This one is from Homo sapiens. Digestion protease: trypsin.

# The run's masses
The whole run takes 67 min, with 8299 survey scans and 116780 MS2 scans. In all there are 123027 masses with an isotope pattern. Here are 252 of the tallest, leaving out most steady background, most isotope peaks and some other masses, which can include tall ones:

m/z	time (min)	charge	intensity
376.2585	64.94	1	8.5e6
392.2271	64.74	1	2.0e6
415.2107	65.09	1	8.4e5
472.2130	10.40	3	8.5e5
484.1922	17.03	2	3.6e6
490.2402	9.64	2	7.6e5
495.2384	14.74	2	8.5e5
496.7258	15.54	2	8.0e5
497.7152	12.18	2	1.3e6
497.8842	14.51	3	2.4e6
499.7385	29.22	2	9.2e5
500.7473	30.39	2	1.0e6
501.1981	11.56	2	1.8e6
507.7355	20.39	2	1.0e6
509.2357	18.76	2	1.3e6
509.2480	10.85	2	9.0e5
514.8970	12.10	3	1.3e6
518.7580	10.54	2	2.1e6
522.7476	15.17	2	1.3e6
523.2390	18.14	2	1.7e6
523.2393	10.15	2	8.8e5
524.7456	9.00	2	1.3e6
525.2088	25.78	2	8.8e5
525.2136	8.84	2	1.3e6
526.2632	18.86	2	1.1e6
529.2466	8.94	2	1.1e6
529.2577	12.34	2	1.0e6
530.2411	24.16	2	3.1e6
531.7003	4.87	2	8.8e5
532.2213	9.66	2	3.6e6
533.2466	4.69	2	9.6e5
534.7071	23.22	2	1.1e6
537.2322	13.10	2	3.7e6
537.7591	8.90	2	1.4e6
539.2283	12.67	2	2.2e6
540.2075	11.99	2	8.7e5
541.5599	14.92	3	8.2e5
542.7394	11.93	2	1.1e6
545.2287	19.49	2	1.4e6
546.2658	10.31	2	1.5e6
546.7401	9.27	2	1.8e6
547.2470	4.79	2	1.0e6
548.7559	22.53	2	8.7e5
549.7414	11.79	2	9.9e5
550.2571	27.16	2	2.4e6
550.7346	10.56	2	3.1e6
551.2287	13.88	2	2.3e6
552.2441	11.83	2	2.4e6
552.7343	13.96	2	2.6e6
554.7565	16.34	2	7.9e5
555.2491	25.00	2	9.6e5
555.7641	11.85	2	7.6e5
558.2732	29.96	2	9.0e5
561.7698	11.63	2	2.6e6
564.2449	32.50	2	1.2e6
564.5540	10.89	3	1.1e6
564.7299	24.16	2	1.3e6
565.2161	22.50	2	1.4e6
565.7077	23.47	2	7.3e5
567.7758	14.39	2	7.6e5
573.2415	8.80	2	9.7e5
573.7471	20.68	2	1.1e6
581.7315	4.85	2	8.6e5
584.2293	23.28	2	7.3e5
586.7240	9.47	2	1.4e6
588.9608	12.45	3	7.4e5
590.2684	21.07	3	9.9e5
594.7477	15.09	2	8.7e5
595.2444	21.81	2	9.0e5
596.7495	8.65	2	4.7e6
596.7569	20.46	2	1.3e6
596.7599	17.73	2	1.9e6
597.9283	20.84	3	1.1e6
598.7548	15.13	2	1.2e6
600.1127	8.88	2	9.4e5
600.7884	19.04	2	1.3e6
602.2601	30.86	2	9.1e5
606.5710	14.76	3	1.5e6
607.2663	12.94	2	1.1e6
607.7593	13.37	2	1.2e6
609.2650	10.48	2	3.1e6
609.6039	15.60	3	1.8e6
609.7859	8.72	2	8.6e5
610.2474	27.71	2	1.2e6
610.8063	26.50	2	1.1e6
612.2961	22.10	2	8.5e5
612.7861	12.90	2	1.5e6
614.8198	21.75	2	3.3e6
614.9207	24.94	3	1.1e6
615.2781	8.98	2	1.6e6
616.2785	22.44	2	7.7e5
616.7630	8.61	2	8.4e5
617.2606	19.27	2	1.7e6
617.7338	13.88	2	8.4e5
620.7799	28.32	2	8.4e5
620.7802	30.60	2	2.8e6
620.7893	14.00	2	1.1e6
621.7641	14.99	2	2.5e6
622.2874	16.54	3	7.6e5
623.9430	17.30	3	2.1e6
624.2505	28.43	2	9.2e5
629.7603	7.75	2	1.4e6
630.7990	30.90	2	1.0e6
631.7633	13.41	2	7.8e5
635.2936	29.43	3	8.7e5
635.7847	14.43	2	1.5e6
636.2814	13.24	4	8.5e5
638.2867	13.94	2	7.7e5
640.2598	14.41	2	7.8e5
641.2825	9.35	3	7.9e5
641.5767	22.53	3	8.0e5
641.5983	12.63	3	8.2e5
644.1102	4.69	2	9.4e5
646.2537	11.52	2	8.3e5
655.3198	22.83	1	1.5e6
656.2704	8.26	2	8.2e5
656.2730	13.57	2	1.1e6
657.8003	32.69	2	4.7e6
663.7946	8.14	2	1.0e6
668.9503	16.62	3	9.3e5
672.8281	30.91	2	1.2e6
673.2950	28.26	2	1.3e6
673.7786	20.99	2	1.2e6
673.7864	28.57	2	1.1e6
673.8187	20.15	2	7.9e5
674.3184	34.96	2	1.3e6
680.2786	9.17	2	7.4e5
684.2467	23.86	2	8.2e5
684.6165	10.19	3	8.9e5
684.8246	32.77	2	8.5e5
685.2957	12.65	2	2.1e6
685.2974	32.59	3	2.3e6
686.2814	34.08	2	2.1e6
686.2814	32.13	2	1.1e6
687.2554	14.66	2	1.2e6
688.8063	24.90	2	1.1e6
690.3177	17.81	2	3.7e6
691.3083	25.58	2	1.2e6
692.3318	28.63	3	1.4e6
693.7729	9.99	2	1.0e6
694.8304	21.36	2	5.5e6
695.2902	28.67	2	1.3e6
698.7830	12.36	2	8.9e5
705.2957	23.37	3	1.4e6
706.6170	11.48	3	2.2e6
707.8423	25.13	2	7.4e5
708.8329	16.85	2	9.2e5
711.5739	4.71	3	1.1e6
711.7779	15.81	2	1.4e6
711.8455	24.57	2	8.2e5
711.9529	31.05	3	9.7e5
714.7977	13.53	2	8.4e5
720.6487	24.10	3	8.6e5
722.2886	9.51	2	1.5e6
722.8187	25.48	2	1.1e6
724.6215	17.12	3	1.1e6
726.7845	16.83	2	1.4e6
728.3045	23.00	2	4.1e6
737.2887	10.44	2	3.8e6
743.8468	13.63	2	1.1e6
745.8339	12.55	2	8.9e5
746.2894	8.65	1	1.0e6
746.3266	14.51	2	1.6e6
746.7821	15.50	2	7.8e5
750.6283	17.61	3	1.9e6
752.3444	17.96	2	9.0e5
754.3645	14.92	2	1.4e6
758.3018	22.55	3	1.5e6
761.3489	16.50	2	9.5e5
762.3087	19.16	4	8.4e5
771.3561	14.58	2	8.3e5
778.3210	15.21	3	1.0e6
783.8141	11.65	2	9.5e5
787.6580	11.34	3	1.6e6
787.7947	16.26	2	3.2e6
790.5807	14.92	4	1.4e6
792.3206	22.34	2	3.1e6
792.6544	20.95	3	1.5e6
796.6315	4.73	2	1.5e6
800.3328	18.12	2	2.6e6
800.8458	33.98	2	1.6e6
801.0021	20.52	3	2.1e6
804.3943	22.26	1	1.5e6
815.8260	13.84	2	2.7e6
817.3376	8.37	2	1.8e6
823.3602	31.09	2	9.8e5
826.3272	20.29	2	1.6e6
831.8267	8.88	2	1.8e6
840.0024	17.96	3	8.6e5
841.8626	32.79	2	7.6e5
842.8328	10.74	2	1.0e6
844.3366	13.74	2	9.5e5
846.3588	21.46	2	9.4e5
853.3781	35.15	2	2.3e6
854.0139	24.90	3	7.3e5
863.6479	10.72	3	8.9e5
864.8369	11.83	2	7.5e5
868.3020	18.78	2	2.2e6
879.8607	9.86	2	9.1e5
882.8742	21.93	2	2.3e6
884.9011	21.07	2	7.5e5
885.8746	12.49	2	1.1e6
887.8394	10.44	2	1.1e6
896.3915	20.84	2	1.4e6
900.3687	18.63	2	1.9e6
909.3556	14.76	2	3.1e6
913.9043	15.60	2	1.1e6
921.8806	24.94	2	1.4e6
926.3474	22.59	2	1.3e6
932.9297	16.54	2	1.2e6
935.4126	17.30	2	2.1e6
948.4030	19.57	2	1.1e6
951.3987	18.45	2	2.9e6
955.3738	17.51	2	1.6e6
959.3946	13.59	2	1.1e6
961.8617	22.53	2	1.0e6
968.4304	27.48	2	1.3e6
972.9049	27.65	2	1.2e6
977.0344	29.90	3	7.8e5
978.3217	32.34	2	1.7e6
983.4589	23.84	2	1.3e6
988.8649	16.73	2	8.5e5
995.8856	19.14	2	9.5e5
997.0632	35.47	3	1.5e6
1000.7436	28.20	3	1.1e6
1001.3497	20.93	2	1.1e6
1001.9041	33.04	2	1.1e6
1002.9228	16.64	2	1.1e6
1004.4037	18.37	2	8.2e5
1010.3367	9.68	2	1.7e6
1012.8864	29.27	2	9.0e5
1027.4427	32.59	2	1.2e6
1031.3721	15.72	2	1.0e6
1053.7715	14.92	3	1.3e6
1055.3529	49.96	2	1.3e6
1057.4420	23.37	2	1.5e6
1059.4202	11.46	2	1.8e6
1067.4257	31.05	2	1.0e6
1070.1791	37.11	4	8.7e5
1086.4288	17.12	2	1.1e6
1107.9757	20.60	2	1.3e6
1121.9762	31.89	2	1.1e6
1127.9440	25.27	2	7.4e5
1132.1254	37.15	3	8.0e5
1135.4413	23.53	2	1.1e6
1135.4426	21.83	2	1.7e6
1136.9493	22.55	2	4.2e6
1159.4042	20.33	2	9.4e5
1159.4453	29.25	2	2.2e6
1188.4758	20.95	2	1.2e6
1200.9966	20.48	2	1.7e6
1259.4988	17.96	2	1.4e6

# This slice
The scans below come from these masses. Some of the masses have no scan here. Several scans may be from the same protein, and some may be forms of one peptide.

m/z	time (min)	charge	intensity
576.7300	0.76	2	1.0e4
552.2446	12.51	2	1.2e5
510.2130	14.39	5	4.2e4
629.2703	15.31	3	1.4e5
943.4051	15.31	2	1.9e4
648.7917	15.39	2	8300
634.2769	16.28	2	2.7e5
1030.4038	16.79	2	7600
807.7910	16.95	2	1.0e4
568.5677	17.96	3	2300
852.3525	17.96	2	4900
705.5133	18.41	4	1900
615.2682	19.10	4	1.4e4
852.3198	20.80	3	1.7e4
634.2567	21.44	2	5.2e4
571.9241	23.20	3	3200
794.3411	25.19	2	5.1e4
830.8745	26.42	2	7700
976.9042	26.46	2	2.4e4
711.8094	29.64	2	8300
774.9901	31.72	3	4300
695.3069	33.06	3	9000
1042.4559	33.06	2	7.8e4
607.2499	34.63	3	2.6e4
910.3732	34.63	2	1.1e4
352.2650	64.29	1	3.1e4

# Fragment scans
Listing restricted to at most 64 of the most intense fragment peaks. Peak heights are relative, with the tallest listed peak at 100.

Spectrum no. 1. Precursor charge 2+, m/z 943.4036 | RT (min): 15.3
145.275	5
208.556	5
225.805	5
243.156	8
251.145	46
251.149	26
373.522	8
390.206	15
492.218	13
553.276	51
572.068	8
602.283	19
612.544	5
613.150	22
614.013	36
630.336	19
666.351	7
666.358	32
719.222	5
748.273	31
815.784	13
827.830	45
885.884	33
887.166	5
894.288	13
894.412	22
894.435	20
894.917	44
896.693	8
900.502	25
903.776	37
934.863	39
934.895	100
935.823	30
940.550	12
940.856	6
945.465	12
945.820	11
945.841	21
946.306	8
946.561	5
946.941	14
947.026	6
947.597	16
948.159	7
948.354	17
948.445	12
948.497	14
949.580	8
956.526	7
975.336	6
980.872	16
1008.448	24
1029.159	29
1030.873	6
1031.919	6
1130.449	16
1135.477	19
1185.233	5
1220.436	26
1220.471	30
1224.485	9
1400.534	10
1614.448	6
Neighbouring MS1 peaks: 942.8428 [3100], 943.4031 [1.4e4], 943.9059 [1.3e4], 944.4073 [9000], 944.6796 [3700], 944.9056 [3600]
ID: IHTGEKPY[Phospho]EC[Carbamidomethyl]VQC[Carbamidomethyl]GK, 0.90
From: Zinc finger protein 24 (ZNF24, P17028)
Labelled peaks:
m/z 251.149: b2
m/z 492.218: y4
m/z 666.358: b6
m/z 894.412: p-H3PO4²⁺
m/z 894.917: p-H3PO4²⁺ iso1
m/z 934.895: p-NH3²⁺
m/z 1135.477: b9
m/z 1220.436: y9

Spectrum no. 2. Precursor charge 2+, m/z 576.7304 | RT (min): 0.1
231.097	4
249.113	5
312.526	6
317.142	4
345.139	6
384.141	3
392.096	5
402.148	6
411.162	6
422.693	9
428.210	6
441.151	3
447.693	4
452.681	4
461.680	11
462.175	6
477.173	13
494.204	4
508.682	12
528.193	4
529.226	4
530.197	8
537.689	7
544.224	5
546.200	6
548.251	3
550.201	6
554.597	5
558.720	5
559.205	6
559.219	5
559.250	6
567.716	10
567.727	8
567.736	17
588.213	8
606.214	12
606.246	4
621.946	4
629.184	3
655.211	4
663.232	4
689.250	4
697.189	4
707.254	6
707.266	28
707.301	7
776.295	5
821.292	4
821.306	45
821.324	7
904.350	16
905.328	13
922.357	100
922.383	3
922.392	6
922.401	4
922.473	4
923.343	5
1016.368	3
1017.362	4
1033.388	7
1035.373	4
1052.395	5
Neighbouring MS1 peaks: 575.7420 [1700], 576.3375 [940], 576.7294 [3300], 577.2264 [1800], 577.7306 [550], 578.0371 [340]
ID: TETNTEY[Phospho]SK, 0.99
From: Telomere-associated protein RIF1 (RIF1, Q5UIP0)
Labelled peaks:
m/z 231.097: b2
m/z 317.142: int TNT
m/z 345.139: int ETN
m/z 402.148: y6-H2O²⁺
m/z 411.162: y6²⁺
m/z 452.681: y7-H2O²⁺
m/z 461.680: y7²⁺
m/z 477.173: y3
m/z 529.226: b5-H2O
m/z 567.716: p-H2O²⁺
m/z 588.213: y4-H2O
m/z 606.214: y4
m/z 689.250: y5-H2O
m/z 707.266: y5
m/z 821.306: y6
m/z 904.350: y7-H2O
m/z 905.328: y7-NH3
m/z 922.357: y7
m/z 1033.388: y8-H2O

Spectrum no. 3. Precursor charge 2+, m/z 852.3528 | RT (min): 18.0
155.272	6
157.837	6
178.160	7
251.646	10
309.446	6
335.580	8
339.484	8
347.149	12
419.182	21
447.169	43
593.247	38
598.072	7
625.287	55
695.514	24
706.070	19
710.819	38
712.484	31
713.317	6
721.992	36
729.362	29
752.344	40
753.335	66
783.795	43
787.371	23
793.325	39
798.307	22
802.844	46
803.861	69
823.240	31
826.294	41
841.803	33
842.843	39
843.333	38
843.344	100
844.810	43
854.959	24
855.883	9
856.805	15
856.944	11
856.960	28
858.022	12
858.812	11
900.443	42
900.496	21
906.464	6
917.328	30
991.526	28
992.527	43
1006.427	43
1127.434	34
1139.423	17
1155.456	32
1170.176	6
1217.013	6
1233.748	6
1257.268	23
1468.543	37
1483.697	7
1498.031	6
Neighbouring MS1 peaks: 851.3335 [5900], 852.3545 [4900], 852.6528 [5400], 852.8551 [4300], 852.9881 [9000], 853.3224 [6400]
ID: TSEENY[Phospho]LTHSDTAR, 0.90
From: tRNA (adenine(37)-N6)-methyltransferase (TRMO, Q9BU70)
Labelled peaks:
m/z 447.169: b4
m/z 787.371: y7
m/z 793.325: y13-NH3²⁺
m/z 843.344: p-H2O²⁺
m/z 900.443: y8
m/z 917.328: b7
m/z 1127.434: a9
m/z 1155.456: b9

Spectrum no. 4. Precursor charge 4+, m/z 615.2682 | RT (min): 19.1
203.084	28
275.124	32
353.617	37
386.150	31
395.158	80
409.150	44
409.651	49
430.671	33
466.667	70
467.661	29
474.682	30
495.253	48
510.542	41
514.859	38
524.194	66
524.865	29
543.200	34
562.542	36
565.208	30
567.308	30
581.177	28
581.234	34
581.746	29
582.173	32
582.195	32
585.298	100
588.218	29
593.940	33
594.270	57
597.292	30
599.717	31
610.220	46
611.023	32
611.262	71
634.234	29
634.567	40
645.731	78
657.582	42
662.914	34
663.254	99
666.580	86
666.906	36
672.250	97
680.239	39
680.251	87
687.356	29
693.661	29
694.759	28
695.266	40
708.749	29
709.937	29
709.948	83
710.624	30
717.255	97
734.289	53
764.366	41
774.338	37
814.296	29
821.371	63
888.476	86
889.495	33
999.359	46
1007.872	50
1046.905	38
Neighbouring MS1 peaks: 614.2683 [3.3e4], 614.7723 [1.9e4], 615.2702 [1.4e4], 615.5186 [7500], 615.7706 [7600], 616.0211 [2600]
ID: HY[Phospho]EAVHDAGNDSGHGGESNLALK, 0.99
From: Early endosome antigen 1 (EEA1, Q15075)
Labelled peaks:
m/z 409.150: b6²⁺
m/z 466.667: b7²⁺
m/z 524.194: b14³⁺
m/z 543.200: b15³⁺
m/z 581.177: b4
m/z 585.298: y12²⁺
m/z 634.234: b18³⁺
m/z 634.567: b18³⁺ iso1
m/z 672.250: b19³⁺
m/z 680.239: b5
m/z 708.749: b13-NH3²⁺
m/z 709.948: b20³⁺
m/z 717.255: b13²⁺
m/z 774.338: y22³⁺
m/z 814.296: b15²⁺
m/z 821.371: y17²⁺
m/z 888.476: y9
m/z 999.359: b19-NH3²⁺
m/z 1007.872: b19²⁺

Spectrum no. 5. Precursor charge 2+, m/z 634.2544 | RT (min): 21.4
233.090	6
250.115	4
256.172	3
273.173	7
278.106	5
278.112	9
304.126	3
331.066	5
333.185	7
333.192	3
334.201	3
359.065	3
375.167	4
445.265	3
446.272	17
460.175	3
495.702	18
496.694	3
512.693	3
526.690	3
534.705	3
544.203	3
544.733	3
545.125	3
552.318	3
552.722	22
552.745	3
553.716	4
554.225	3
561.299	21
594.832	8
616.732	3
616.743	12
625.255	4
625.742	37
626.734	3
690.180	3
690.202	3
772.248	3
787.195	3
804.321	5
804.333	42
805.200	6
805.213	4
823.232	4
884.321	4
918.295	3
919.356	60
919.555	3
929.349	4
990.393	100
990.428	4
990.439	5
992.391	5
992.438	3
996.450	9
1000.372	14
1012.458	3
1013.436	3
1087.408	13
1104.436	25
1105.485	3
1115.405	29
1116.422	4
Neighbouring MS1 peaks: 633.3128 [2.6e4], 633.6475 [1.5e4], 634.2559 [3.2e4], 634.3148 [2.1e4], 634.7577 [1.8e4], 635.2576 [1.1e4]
ID: YNADY[Phospho]DLSAR, 0.99
From: Metaxin-1 (MTX1, Q13505)
Labelled peaks:
m/z 250.115: a2
m/z 278.112: b2
m/z 331.066: int DY[Phospho]-CO
m/z 333.185: y3
m/z 359.065: int DY[Phospho]
m/z 446.272: y4
m/z 495.702: y8²⁺
m/z 544.203: y9-NH3²⁺
m/z 545.125: int ADY[Phospho]D
m/z 552.722: y9²⁺
m/z 561.299: y5
m/z 625.742: p-NH3²⁺
m/z 690.180: b5-NH3
m/z 804.333: y6
m/z 805.213: b6-NH3
m/z 918.295: b7-NH3
m/z 919.356: y7
m/z 990.393: y8
m/z 1087.408: y9-NH3
m/z 1104.436: y9

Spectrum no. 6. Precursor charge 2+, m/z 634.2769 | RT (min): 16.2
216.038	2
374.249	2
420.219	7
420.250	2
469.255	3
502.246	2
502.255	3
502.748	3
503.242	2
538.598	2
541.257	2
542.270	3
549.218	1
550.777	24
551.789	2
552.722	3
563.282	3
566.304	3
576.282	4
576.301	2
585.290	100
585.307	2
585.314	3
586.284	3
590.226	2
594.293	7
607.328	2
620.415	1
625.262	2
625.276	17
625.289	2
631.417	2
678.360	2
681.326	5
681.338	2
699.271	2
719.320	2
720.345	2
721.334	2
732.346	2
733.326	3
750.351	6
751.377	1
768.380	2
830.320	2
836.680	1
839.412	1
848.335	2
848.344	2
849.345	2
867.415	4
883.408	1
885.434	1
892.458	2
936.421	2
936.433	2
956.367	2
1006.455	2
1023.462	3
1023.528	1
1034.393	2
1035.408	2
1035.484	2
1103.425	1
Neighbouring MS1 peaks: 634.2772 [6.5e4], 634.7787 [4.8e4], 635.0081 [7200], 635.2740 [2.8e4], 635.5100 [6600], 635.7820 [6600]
ID: S[Phospho]PQRPSDWSK, 0.98
From: Telomere-associated protein RIF1 (RIF1, Q5UIP0)
Labelled peaks:
m/z 420.219: y3
m/z 469.255: int QRPS
m/z 502.255: y8²⁺
m/z 542.270: y9-NH3²⁺
m/z 549.218: b4
m/z 550.777: y9²⁺
m/z 552.722: b9-NH3²⁺
m/z 566.304: int PQRPS
m/z 585.290: p-H3PO4²⁺
m/z 625.276: p-H2O²⁺
m/z 681.326: int PQRPSD
m/z 750.351: b7-H3PO4
m/z 830.320: b7-H2O
m/z 848.335: b7
m/z 849.345: b7 iso1
m/z 936.433: b8-H3PO4
m/z 1023.462: b9-H3PO4
m/z 1034.393: b8
m/z 1103.425: b9-H2O

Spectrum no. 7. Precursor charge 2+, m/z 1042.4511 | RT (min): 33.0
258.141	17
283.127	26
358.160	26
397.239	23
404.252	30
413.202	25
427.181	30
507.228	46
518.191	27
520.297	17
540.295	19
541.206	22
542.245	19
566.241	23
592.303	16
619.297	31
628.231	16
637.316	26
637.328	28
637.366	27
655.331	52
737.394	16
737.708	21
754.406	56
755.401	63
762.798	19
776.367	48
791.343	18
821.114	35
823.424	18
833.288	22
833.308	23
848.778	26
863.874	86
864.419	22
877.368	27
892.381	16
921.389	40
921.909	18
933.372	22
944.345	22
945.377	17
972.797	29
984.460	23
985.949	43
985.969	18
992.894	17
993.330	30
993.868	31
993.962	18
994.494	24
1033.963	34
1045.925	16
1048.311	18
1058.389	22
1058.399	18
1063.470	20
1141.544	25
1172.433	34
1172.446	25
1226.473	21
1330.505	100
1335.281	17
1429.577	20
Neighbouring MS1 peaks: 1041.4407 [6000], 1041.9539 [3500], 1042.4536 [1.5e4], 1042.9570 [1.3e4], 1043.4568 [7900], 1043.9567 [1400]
ID: ELDPSLVSANDS[Phospho]PSGMQTR, 0.98
From: Telomere-associated protein RIF1 (RIF1, Q5UIP0)
Labelled peaks:
m/z 358.160: b3
m/z 413.202: int LDPS
m/z 542.245: b5
m/z 637.316: b6-H2O
m/z 655.331: b6
m/z 754.406: b7
m/z 776.367: y7
m/z 823.424: b8-H2O
m/z 863.874: y16²⁺
m/z 921.389: y17²⁺
m/z 1058.399: y9
m/z 1141.544: b11
m/z 1172.446: y10
m/z 1330.505: y12
m/z 1429.577: y13

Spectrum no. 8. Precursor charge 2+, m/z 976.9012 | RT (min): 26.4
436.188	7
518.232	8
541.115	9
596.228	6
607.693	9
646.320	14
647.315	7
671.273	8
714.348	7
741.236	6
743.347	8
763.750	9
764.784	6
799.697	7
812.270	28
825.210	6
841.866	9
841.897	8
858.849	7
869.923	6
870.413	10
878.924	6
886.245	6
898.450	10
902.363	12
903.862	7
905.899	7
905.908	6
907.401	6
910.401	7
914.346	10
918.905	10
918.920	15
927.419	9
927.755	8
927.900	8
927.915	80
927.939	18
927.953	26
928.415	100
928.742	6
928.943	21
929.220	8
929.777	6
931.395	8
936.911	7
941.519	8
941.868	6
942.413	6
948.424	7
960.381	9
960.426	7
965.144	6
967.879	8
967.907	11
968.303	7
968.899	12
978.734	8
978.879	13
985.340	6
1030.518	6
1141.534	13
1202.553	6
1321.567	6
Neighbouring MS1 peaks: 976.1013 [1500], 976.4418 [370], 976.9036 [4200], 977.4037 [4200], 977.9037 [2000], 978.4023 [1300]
ID: ATS[Phospho]EEDVSIKS[Phospho]PIC[Carbamidomethyl]EK, 0.75; AT[Phospho]SEEDVSIKS[Phospho]PIC[Carbamidomethyl]EK, 0.10
Same sequence; the site is what is uncertain.
From: Telomere-associated protein RIF1 (RIF1, Q5UIP0)
Labelled peaks (best match):
m/z 436.188: y3
m/z 541.115: int S[Phospho]EED
m/z 646.320: y5
m/z 812.270: b7
m/z 841.866: y14-H3PO4²⁺
m/z 903.862: b15²⁺
m/z 927.915: p-H3PO4²⁺
m/z 928.415: p-H3PO4²⁺ iso1
m/z 967.907: p-H2O²⁺
m/z 1141.534: y9

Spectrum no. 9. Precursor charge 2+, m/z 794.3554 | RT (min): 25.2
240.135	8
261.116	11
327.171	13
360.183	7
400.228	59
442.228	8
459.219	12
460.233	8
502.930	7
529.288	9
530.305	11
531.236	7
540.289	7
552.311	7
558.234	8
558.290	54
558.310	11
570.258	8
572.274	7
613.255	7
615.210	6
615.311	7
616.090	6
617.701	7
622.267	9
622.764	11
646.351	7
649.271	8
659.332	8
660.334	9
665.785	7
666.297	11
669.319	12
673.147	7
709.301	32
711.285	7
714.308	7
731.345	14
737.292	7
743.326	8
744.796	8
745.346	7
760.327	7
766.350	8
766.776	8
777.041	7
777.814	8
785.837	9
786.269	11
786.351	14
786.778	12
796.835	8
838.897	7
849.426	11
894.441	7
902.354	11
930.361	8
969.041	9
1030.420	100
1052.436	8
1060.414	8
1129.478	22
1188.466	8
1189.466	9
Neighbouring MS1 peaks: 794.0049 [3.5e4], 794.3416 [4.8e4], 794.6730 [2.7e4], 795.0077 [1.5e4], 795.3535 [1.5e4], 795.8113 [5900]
ID: AVSSNVGAY[Phospho]MQPGAR, 0.99
From: Tuftelin-interacting protein 11 (TFIP11, Q9UBB9)
Labelled peaks:
m/z 240.135: b3-H2O
m/z 327.171: b4-H2O
m/z 400.228: y4
m/z 459.219: b5
m/z 558.290: b6
m/z 615.311: b7
m/z 622.267: y11²⁺
m/z 622.764: y11²⁺ iso1
m/z 659.332: y6
m/z 665.785: y12²⁺
m/z 669.319: b8-NH3
m/z 709.301: y13²⁺
m/z 785.837: p-NH3²⁺
m/z 902.354: y7
m/z 1030.420: y9
m/z 1060.414: b10
m/z 1129.478: y10
m/z 1188.466: b11
m/z 1189.466: b11 iso1

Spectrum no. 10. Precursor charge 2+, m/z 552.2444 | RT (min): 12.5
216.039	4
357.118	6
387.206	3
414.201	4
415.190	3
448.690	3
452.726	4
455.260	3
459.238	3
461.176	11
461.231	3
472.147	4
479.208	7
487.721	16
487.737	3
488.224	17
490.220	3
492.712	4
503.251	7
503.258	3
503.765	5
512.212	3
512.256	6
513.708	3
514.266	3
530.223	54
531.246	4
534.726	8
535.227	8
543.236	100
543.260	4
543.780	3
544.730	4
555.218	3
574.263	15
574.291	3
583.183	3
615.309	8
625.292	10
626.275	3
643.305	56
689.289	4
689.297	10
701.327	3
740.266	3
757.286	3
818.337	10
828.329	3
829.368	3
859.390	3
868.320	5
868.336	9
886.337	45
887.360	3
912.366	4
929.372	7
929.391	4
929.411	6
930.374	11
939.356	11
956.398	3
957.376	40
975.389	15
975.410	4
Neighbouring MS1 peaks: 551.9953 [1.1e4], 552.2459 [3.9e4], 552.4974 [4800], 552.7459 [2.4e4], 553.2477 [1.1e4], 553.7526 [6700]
ID: EREDLY[Phospho]AK, 0.99
From: Early endosome antigen 1 (EEA1, Q15075)
Labelled peaks:
m/z 415.190: b3
m/z 461.176: y3
m/z 472.147: int DLY[Phospho]
m/z 479.208: y7-NH3²⁺
m/z 487.721: y7²⁺
m/z 488.224: y7²⁺ iso1
m/z 503.251: p-H3PO4²⁺
m/z 512.212: b4-H2O
m/z 514.266: int REDL
m/z 530.223: b4
m/z 543.236: p-H2O²⁺
m/z 574.263: y4
m/z 615.309: a5
m/z 625.292: b5-H2O
m/z 626.275: b5-NH3
m/z 643.305: b5
m/z 689.289: y5
m/z 818.337: y6
m/z 868.320: b6-H2O
m/z 886.337: b6
m/z 929.372: a7
m/z 939.356: b7-H2O
m/z 957.376: b7

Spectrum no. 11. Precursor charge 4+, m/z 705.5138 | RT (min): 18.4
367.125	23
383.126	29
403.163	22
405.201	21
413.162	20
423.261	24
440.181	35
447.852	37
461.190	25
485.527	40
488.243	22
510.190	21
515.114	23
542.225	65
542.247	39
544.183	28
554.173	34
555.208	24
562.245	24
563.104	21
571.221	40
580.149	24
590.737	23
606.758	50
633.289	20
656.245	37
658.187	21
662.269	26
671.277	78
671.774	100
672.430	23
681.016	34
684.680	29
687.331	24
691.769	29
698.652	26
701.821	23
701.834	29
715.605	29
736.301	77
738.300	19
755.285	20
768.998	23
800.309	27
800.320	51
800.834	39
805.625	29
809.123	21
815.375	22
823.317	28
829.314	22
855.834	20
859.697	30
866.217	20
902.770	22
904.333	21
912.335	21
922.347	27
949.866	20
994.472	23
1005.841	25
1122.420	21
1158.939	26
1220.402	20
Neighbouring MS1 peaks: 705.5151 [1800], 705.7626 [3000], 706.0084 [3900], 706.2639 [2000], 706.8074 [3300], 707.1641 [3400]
ID: AFGESS[Phospho]TESDEEEEEGC[Carbamidomethyl]GHTHC[Carbamidomethyl]VR, 0.30; AFGES[Phospho]STESDEEEEEGC[Carbamidomethyl]GHTHC[Carbamidomethyl]VR, 0.25; AFGESSTES[Phospho]DEEEEEGC[Carbamidomethyl]GHTHC[Carbamidomethyl]VR, 0.25; AFGESST[Phospho]ESDEEEEEGC[Carbamidomethyl]GHTHC[Carbamidomethyl]VR, 0.10
Same sequence; the site is what is uncertain.
From: E3 ubiquitin-protein ligase PPP1R11 (PPP1R11, O60927)
Labelled peaks (best match):
m/z 405.201: y6²⁺
m/z 447.852: y11³⁺
m/z 542.225: y9²⁺
m/z 606.758: y10²⁺
m/z 662.269: b7-H3PO4
m/z 671.277: y11²⁺
m/z 671.774: y11²⁺ iso1
m/z 681.016: p-H3PO4⁴⁺
m/z 800.320: y13²⁺
m/z 805.625: y20³⁺
m/z 855.834: y14-H2O²⁺
m/z 922.347: y15²⁺
m/z 1122.420: b11-H3PO4
m/z 1158.939: y20-H3PO4²⁺
m/z 1220.402: b11

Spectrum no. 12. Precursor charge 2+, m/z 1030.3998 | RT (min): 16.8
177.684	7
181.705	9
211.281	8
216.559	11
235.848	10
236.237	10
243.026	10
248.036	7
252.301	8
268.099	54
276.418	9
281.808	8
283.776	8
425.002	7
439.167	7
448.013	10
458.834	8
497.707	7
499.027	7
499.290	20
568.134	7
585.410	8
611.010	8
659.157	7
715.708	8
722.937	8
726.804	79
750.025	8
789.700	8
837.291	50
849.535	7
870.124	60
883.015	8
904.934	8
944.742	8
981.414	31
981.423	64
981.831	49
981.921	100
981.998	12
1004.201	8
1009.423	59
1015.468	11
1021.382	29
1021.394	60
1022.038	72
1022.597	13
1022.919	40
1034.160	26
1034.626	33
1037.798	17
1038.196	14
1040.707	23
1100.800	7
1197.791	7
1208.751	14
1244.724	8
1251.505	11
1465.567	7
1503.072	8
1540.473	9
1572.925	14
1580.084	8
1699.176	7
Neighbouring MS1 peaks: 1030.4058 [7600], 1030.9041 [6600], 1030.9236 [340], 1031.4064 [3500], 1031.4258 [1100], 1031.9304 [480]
ID: not identified

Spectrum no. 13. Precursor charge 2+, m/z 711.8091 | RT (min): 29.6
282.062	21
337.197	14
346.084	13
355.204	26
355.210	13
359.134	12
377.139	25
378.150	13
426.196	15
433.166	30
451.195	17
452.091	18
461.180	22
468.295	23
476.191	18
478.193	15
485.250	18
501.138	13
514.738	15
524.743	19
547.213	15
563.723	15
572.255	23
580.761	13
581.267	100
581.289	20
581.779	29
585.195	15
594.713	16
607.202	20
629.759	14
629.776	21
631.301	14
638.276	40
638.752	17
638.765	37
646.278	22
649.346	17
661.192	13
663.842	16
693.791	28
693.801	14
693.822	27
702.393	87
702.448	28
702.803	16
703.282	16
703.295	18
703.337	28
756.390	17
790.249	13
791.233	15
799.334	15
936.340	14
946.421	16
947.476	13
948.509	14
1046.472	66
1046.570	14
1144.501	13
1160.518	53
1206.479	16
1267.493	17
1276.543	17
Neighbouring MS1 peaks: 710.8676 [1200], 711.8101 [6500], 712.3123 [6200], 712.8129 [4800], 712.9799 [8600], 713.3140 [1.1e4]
ID: FDNTY[Phospho]SFIHAK, 0.99
From: SEC14-like protein 2 (SEC14L2, O76054)
Labelled peaks:
m/z 337.197: y3-H2O
m/z 355.210: y3
m/z 359.134: b3-H2O
m/z 377.139: b3
m/z 468.295: y4
m/z 478.193: b4
m/z 485.250: int SFIH
m/z 514.738: y8-H2O²⁺
m/z 572.255: y9-NH3²⁺
m/z 580.761: y9²⁺
m/z 629.759: b10-H2O²⁺
m/z 638.276: y10²⁺
m/z 638.752: b10²⁺
m/z 702.393: y6
m/z 702.803: p-H2O²⁺
m/z 703.295: p-NH3²⁺
m/z 790.249: b6-H2O
m/z 791.233: b6-NH3
m/z 1046.472: y8
m/z 1160.518: y9

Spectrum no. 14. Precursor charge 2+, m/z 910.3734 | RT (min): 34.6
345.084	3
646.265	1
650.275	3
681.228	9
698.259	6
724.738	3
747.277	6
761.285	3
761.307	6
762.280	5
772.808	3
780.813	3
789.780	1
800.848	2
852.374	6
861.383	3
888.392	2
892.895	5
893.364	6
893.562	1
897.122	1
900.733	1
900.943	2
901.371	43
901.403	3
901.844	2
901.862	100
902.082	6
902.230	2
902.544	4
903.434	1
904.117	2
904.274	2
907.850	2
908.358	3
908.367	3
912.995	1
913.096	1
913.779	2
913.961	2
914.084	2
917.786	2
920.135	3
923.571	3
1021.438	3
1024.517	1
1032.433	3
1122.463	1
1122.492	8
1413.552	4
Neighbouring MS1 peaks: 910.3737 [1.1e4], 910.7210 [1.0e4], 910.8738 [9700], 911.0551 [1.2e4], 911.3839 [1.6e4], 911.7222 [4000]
ID: QMEDGHTLFDY[Phospho]EVR, 0.90
From: E3 ubiquitin-protein ligase UHRF1 (UHRF1, Q96T88)
Labelled peaks:
m/z 646.265: y4
m/z 650.275: y10-NH3²⁺
m/z 681.228: b6-NH3
m/z 698.259: b6
m/z 761.285: y5
m/z 780.813: y12²⁺
m/z 861.383: p-H3PO4²⁺
m/z 901.371: p-H2O²⁺
m/z 901.862: p-NH3²⁺
m/z 908.358: y6
m/z 1021.438: y7
m/z 1122.492: y8

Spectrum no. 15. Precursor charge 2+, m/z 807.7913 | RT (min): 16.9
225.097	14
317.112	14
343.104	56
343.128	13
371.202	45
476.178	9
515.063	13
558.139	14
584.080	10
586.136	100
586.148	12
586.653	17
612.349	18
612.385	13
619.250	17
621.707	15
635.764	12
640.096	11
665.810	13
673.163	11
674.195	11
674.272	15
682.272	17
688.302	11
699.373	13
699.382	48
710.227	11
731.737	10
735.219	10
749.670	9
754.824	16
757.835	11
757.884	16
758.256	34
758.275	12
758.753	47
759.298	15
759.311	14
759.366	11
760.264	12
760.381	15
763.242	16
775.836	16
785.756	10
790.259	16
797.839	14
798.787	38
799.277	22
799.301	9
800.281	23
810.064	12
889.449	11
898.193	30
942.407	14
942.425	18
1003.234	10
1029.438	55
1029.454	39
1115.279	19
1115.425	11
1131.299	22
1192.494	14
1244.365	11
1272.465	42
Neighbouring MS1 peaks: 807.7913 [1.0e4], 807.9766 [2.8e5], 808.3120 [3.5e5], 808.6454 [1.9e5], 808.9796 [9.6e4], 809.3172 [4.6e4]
ID: VY[Phospho]Y[Phospho]SY[Phospho]SQISHK, 0.99
From: Tuftelin-interacting protein 11 (TFIP11, Q9UBB9)
Labelled peaks:
m/z 225.097: int SH
m/z 343.104: b2
m/z 371.202: y3
m/z 558.139: a3
m/z 586.136: b3
m/z 612.349: y5
m/z 673.163: b4
m/z 699.382: y6
m/z 758.256: y10²⁺
m/z 758.753: y10²⁺ iso1
m/z 798.787: p-H2O²⁺
m/z 799.277: p-NH3²⁺
m/z 898.193: b5-H2O
m/z 942.407: y7
m/z 1003.234: b6
m/z 1029.438: y8
m/z 1131.299: b7
m/z 1244.365: b8
m/z 1272.465: y9

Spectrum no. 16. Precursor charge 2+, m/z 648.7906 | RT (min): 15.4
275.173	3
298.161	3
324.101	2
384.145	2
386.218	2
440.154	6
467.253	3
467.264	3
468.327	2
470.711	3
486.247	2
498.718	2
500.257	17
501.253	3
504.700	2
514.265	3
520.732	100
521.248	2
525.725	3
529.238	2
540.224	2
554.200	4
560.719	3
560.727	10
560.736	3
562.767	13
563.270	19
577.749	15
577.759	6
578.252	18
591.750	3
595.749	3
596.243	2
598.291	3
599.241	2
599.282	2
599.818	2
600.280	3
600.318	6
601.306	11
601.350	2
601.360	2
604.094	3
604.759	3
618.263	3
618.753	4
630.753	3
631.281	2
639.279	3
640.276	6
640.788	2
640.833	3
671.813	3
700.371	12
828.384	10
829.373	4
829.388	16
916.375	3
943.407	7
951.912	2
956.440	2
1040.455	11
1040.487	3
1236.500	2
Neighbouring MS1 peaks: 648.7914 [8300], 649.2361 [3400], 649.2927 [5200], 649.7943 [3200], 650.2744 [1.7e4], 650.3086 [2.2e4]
ID: AANPY[Phospho]VTPNNR, 0.99
From: Teashirt homolog 1 (TSHZ1, Q6ZSZ6)
Labelled peaks:
m/z 440.154: int PY[Phospho]V
m/z 500.257: y4
m/z 520.732: y8²⁺
m/z 554.200: int NPY[Phospho]V
m/z 577.749: y9²⁺
m/z 578.252: y9²⁺ iso1
m/z 601.306: y5
m/z 604.759: y10-NH3²⁺
m/z 640.276: p-NH3²⁺
m/z 700.371: y6
m/z 943.407: y7
m/z 1040.455: y8

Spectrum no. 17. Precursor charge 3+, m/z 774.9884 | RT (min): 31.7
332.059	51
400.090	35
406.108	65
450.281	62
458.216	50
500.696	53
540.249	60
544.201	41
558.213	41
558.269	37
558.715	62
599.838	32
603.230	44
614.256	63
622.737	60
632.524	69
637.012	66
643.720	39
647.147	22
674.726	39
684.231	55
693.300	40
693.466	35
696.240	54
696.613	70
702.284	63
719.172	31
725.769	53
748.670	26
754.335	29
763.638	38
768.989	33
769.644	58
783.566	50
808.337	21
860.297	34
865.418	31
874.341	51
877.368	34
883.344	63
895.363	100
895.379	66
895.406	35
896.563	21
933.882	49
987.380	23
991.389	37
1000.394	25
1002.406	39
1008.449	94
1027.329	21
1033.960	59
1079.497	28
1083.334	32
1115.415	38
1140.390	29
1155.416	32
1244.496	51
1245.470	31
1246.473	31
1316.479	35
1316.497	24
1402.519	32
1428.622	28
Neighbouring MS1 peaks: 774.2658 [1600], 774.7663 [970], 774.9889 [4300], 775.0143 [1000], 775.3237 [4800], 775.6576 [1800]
ID: AFTHTAQY[Phospho]DEAISDY[Phospho]FRK, 0.99
From: Bifunctional purine biosynthesis protein ATIC (ATIC, P31939)
Labelled peaks:
m/z 450.281: y3
m/z 500.696: b8²⁺
m/z 540.249: y8²⁺
m/z 558.213: b9²⁺
m/z 558.269: b5
m/z 622.737: b10²⁺
m/z 693.300: y4
m/z 702.284: y16³⁺
m/z 768.989: p-H2O³⁺
m/z 808.337: y5
m/z 874.341: y13-H2O²⁺
m/z 877.368: y6-H2O
m/z 883.344: y13²⁺
m/z 895.363: y6
m/z 933.882: y14²⁺
m/z 1000.394: b8
m/z 1002.406: y15²⁺
m/z 1008.449: y7
m/z 1079.497: y8
m/z 1115.415: b9

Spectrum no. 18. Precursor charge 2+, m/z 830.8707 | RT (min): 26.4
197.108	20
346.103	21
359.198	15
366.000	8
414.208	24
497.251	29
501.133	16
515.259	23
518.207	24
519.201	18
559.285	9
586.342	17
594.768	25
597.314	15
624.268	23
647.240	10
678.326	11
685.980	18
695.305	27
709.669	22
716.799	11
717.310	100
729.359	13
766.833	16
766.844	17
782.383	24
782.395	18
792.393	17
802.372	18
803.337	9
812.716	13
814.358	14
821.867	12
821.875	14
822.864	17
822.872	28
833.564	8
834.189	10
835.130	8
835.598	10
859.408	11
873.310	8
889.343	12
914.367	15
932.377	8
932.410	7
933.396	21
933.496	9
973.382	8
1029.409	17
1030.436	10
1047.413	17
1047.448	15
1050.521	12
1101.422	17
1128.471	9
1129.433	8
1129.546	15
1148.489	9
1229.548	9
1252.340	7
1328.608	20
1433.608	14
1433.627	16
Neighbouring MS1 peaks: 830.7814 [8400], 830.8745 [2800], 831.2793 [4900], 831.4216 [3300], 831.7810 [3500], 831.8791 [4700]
ID: GAVWTVDEREY[Phospho]QK, 0.99
From: Forkhead box protein P4 (FOXP4, Q8IVH2)
Labelled peaks:
m/z 414.208: b4
m/z 497.251: b5-H2O
m/z 515.259: b5
m/z 518.207: y3
m/z 624.268: y9²⁺
m/z 647.240: y4
m/z 717.310: y10²⁺
m/z 729.359: b7
m/z 766.844: y11²⁺
m/z 802.372: y12²⁺
m/z 803.337: y5
m/z 821.867: p-H2O²⁺
m/z 914.367: y6-H2O
m/z 932.377: y6
m/z 1029.409: y7-H2O
m/z 1047.413: y7
m/z 1128.471: y8-H2O
m/z 1433.608: y10

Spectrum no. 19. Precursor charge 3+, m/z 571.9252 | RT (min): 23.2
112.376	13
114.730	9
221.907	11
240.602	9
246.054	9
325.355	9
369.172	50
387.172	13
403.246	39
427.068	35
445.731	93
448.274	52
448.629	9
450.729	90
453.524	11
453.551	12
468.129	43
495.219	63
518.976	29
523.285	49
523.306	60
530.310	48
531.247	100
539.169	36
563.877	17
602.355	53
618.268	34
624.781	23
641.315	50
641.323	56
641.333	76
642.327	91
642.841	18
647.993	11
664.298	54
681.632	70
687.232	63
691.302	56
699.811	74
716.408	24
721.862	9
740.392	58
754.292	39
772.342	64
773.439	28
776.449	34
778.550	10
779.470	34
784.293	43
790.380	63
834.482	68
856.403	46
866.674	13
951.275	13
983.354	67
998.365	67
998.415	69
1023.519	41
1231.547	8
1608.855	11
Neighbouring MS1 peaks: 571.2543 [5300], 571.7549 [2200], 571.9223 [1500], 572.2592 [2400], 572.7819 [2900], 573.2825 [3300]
ID: DSLASHY[Phospho]SGVSQNIR, 0.90
From: 5'-3' DNA helicase ZGRF1 (ZGRF1, Q86YA3)
Labelled peaks:
m/z 369.172: b4-H2O
m/z 530.310: y4
m/z 664.298: y11²⁺
m/z 691.302: y12-NH3²⁺
m/z 699.811: y12²⁺
m/z 716.408: y6
m/z 773.439: y7
m/z 998.365: b9

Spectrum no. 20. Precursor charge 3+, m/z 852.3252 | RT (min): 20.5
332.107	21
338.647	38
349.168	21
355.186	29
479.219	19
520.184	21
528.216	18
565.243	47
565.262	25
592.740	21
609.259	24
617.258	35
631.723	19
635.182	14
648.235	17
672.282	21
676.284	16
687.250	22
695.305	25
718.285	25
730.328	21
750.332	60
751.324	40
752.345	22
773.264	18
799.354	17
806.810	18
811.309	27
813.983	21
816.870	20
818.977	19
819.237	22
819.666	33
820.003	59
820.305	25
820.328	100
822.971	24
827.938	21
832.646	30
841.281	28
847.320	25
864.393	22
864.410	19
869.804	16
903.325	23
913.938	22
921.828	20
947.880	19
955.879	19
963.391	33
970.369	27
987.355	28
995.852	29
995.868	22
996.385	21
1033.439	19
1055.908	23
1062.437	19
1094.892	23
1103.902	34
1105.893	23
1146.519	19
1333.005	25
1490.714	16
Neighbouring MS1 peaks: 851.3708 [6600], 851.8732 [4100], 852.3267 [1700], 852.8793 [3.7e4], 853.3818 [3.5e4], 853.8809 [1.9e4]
ID: ERDSELSDTDS[Phospho]GC[Carbamidomethyl]C[Carbamidomethyl]LGQSESDK, 0.65; ERDSELS[Phospho]DTDSGC[Carbamidomethyl]C[Carbamidomethyl]LGQSESDK, 0.10; ERDSELSDT[Phospho]DSGC[Carbamidomethyl]C[Carbamidomethyl]LGQSESDK, 0.10
Same sequence; the site is what is uncertain.
From: E3 ubiquitin-protein ligase UHRF1 (UHRF1, Q96T88)
Labelled peaks (best match):
m/z 332.107: int DSE
m/z 338.647: y6-NH3²⁺
m/z 349.168: y3
m/z 565.243: y5
m/z 609.259: b11-H3PO4²⁺
m/z 617.258: b5
m/z 676.284: y6-NH3
m/z 730.328: b6
m/z 750.332: y7
m/z 799.354: b7-H2O
m/z 819.666: p-H3PO4³⁺
m/z 820.003: p-H3PO4³⁺ iso1
m/z 869.804: y15²⁺
m/z 903.325: b15²⁺
m/z 987.355: b17-NH3²⁺
m/z 995.868: b17²⁺
m/z 1033.439: b9
m/z 1094.892: b19-H2O²⁺
m/z 1103.902: b19²⁺

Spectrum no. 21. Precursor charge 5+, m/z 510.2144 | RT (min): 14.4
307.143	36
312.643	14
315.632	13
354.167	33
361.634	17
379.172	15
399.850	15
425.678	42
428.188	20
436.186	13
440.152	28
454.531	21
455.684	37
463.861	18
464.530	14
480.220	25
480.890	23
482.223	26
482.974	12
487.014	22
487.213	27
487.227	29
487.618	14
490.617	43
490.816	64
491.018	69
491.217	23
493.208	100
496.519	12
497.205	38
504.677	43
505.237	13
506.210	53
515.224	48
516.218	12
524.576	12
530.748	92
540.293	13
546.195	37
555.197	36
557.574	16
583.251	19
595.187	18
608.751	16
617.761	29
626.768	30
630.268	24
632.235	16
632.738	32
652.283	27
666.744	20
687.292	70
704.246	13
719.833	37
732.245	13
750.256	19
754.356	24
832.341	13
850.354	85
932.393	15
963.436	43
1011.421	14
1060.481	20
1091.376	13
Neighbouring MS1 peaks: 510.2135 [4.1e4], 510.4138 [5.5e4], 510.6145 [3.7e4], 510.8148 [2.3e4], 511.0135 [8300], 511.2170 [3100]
ID: RDS[Phospho]SSHEETPGSHPLYGHGEC[Carbamidomethyl]K, 0.70; RDSS[Phospho]SHEETPGSHPLYGHGEC[Carbamidomethyl]K, 0.25
Same sequence; the site is what is uncertain.
From: Forkhead box protein P4 (FOXP4, Q8IVH2)
Labelled peaks (best match):
m/z 307.143: y2
m/z 315.632: y5²⁺
m/z 354.167: y9³⁺
m/z 379.172: int PGSH
m/z 399.850: y10³⁺
m/z 425.678: y7²⁺
m/z 428.188: b4-H3PO4
m/z 436.186: y3
m/z 440.152: b7²⁺
m/z 455.684: b8-H3PO4²⁺
m/z 480.220: y13³⁺
m/z 482.223: y8²⁺
m/z 490.617: p-H3PO4⁵⁺
m/z 490.816: p-H3PO4⁵⁺ iso1
m/z 491.018: p-H3PO4⁵⁺ iso2
m/z 491.217: p-H3PO4⁵⁺ iso3
m/z 493.208: y4
m/z 496.519: b13³⁺
m/z 504.677: b8²⁺
m/z 506.210: b9-H3PO4²⁺
m/z 515.224: b5-H3PO4
m/z 530.748: y9²⁺
m/z 546.195: b9-H2O²⁺
m/z 555.197: b9²⁺
m/z 583.251: b11-H3PO4²⁺
m/z 595.187: b5-H2O
m/z 626.768: b12-H3PO4²⁺
m/z 630.268: y5
m/z 632.235: b11²⁺
m/z 652.283: b6-H3PO4
m/z 666.744: b12-H2O²⁺
m/z 687.292: y6
m/z 719.833: y13²⁺
m/z 732.245: b6-H2O
m/z 750.256: b6
m/z 832.341: y7-H2O
m/z 850.354: y7
m/z 963.436: y8
m/z 1011.421: b9-H3PO4
m/z 1060.481: y9
m/z 1091.376: b9-H2O

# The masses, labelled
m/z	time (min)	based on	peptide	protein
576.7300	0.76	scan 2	TETNTEY[Phospho]SK	RIF1
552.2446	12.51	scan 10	EREDLY[Phospho]AK	EEA1
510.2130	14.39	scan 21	RDS[Phospho]SSHEETPGSHPLYGHGEC[Carbamidomethyl]K (site uncertain)	FOXP4
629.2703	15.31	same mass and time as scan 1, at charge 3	IHTGEKPY[Phospho]EC[Carbamidomethyl]VQC[Carbamidomethyl]GK	ZNF24
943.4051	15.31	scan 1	IHTGEKPY[Phospho]EC[Carbamidomethyl]VQC[Carbamidomethyl]GK	ZNF24
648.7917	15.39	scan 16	AANPY[Phospho]VTPNNR	TSHZ1
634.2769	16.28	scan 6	S[Phospho]PQRPSDWSK	RIF1
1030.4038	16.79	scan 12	unknown	-
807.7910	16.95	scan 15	VY[Phospho]Y[Phospho]SY[Phospho]SQISHK	TFIP11
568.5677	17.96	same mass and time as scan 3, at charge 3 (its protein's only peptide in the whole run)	TSEENY[Phospho]LTHSDTAR	TRMO (rests on one peptide)
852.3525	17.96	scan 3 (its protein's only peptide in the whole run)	TSEENY[Phospho]LTHSDTAR	TRMO (rests on one peptide)
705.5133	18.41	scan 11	AFGESS[Phospho]TESDEEEEEGC[Carbamidomethyl]GHTHC[Carbamidomethyl]VR (site uncertain)	PPP1R11
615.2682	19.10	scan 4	HY[Phospho]EAVHDAGNDSGHGGESNLALK	EEA1
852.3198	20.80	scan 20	ERDSELSDTDS[Phospho]GC[Carbamidomethyl]C[Carbamidomethyl]LGQSESDK (site uncertain)	UHRF1
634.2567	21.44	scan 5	YNADY[Phospho]DLSAR	MTX1
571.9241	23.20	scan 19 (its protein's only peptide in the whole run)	DSLASHY[Phospho]SGVSQNIR	ZGRF1 (rests on one peptide)
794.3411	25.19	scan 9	AVSSNVGAY[Phospho]MQPGAR	TFIP11
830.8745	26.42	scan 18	GAVWTVDEREY[Phospho]QK	FOXP4
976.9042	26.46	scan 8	ATS[Phospho]EEDVSIKS[Phospho]PIC[Carbamidomethyl]EK (site uncertain)	RIF1
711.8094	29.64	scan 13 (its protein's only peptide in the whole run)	FDNTY[Phospho]SFIHAK	SEC14L2 (rests on one peptide)
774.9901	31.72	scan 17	AFTHTAQY[Phospho]DEAISDY[Phospho]FRK	ATIC
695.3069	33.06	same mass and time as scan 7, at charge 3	ELDPSLVSANDS[Phospho]PSGMQTR	RIF1
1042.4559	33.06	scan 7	ELDPSLVSANDS[Phospho]PSGMQTR	RIF1
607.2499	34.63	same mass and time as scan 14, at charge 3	QMEDGHTLFDY[Phospho]EVR	UHRF1
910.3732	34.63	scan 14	QMEDGHTLFDY[Phospho]EVR	UHRF1
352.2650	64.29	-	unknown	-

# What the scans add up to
- Scans 2, 6, 7 and 8: 4 peptides of Telomere-associated protein RIF1 (RIF1, Q5UIP0). These scans cover residues 782-791, 1606-1621, 2085-2093 and 2150-2168 of its 2472 residues.
- Scans 4 and 10: 2 peptides of Early endosome antigen 1 (EEA1, Q15075). These scans cover residues 59-81 and 545-552 of its 1411 residues.
- Scans 9 and 15: 2 peptides of Tuftelin-interacting protein 11 (TFIP11, Q9UBB9). These scans cover residues 278-288 and 714-728 of its 837 residues.
- Scans 14 and 20: 2 peptides of E3 ubiquitin-protein ligase UHRF1 (UHRF1, Q96T88). These scans cover residues 51-64 and 85-106 of its 793 residues.
- Scans 18 and 21: 2 peptides of Forkhead box protein P4 (FOXP4, Q8IVH2). These scans cover residues 289-310 and 533-545 of its 680 residues.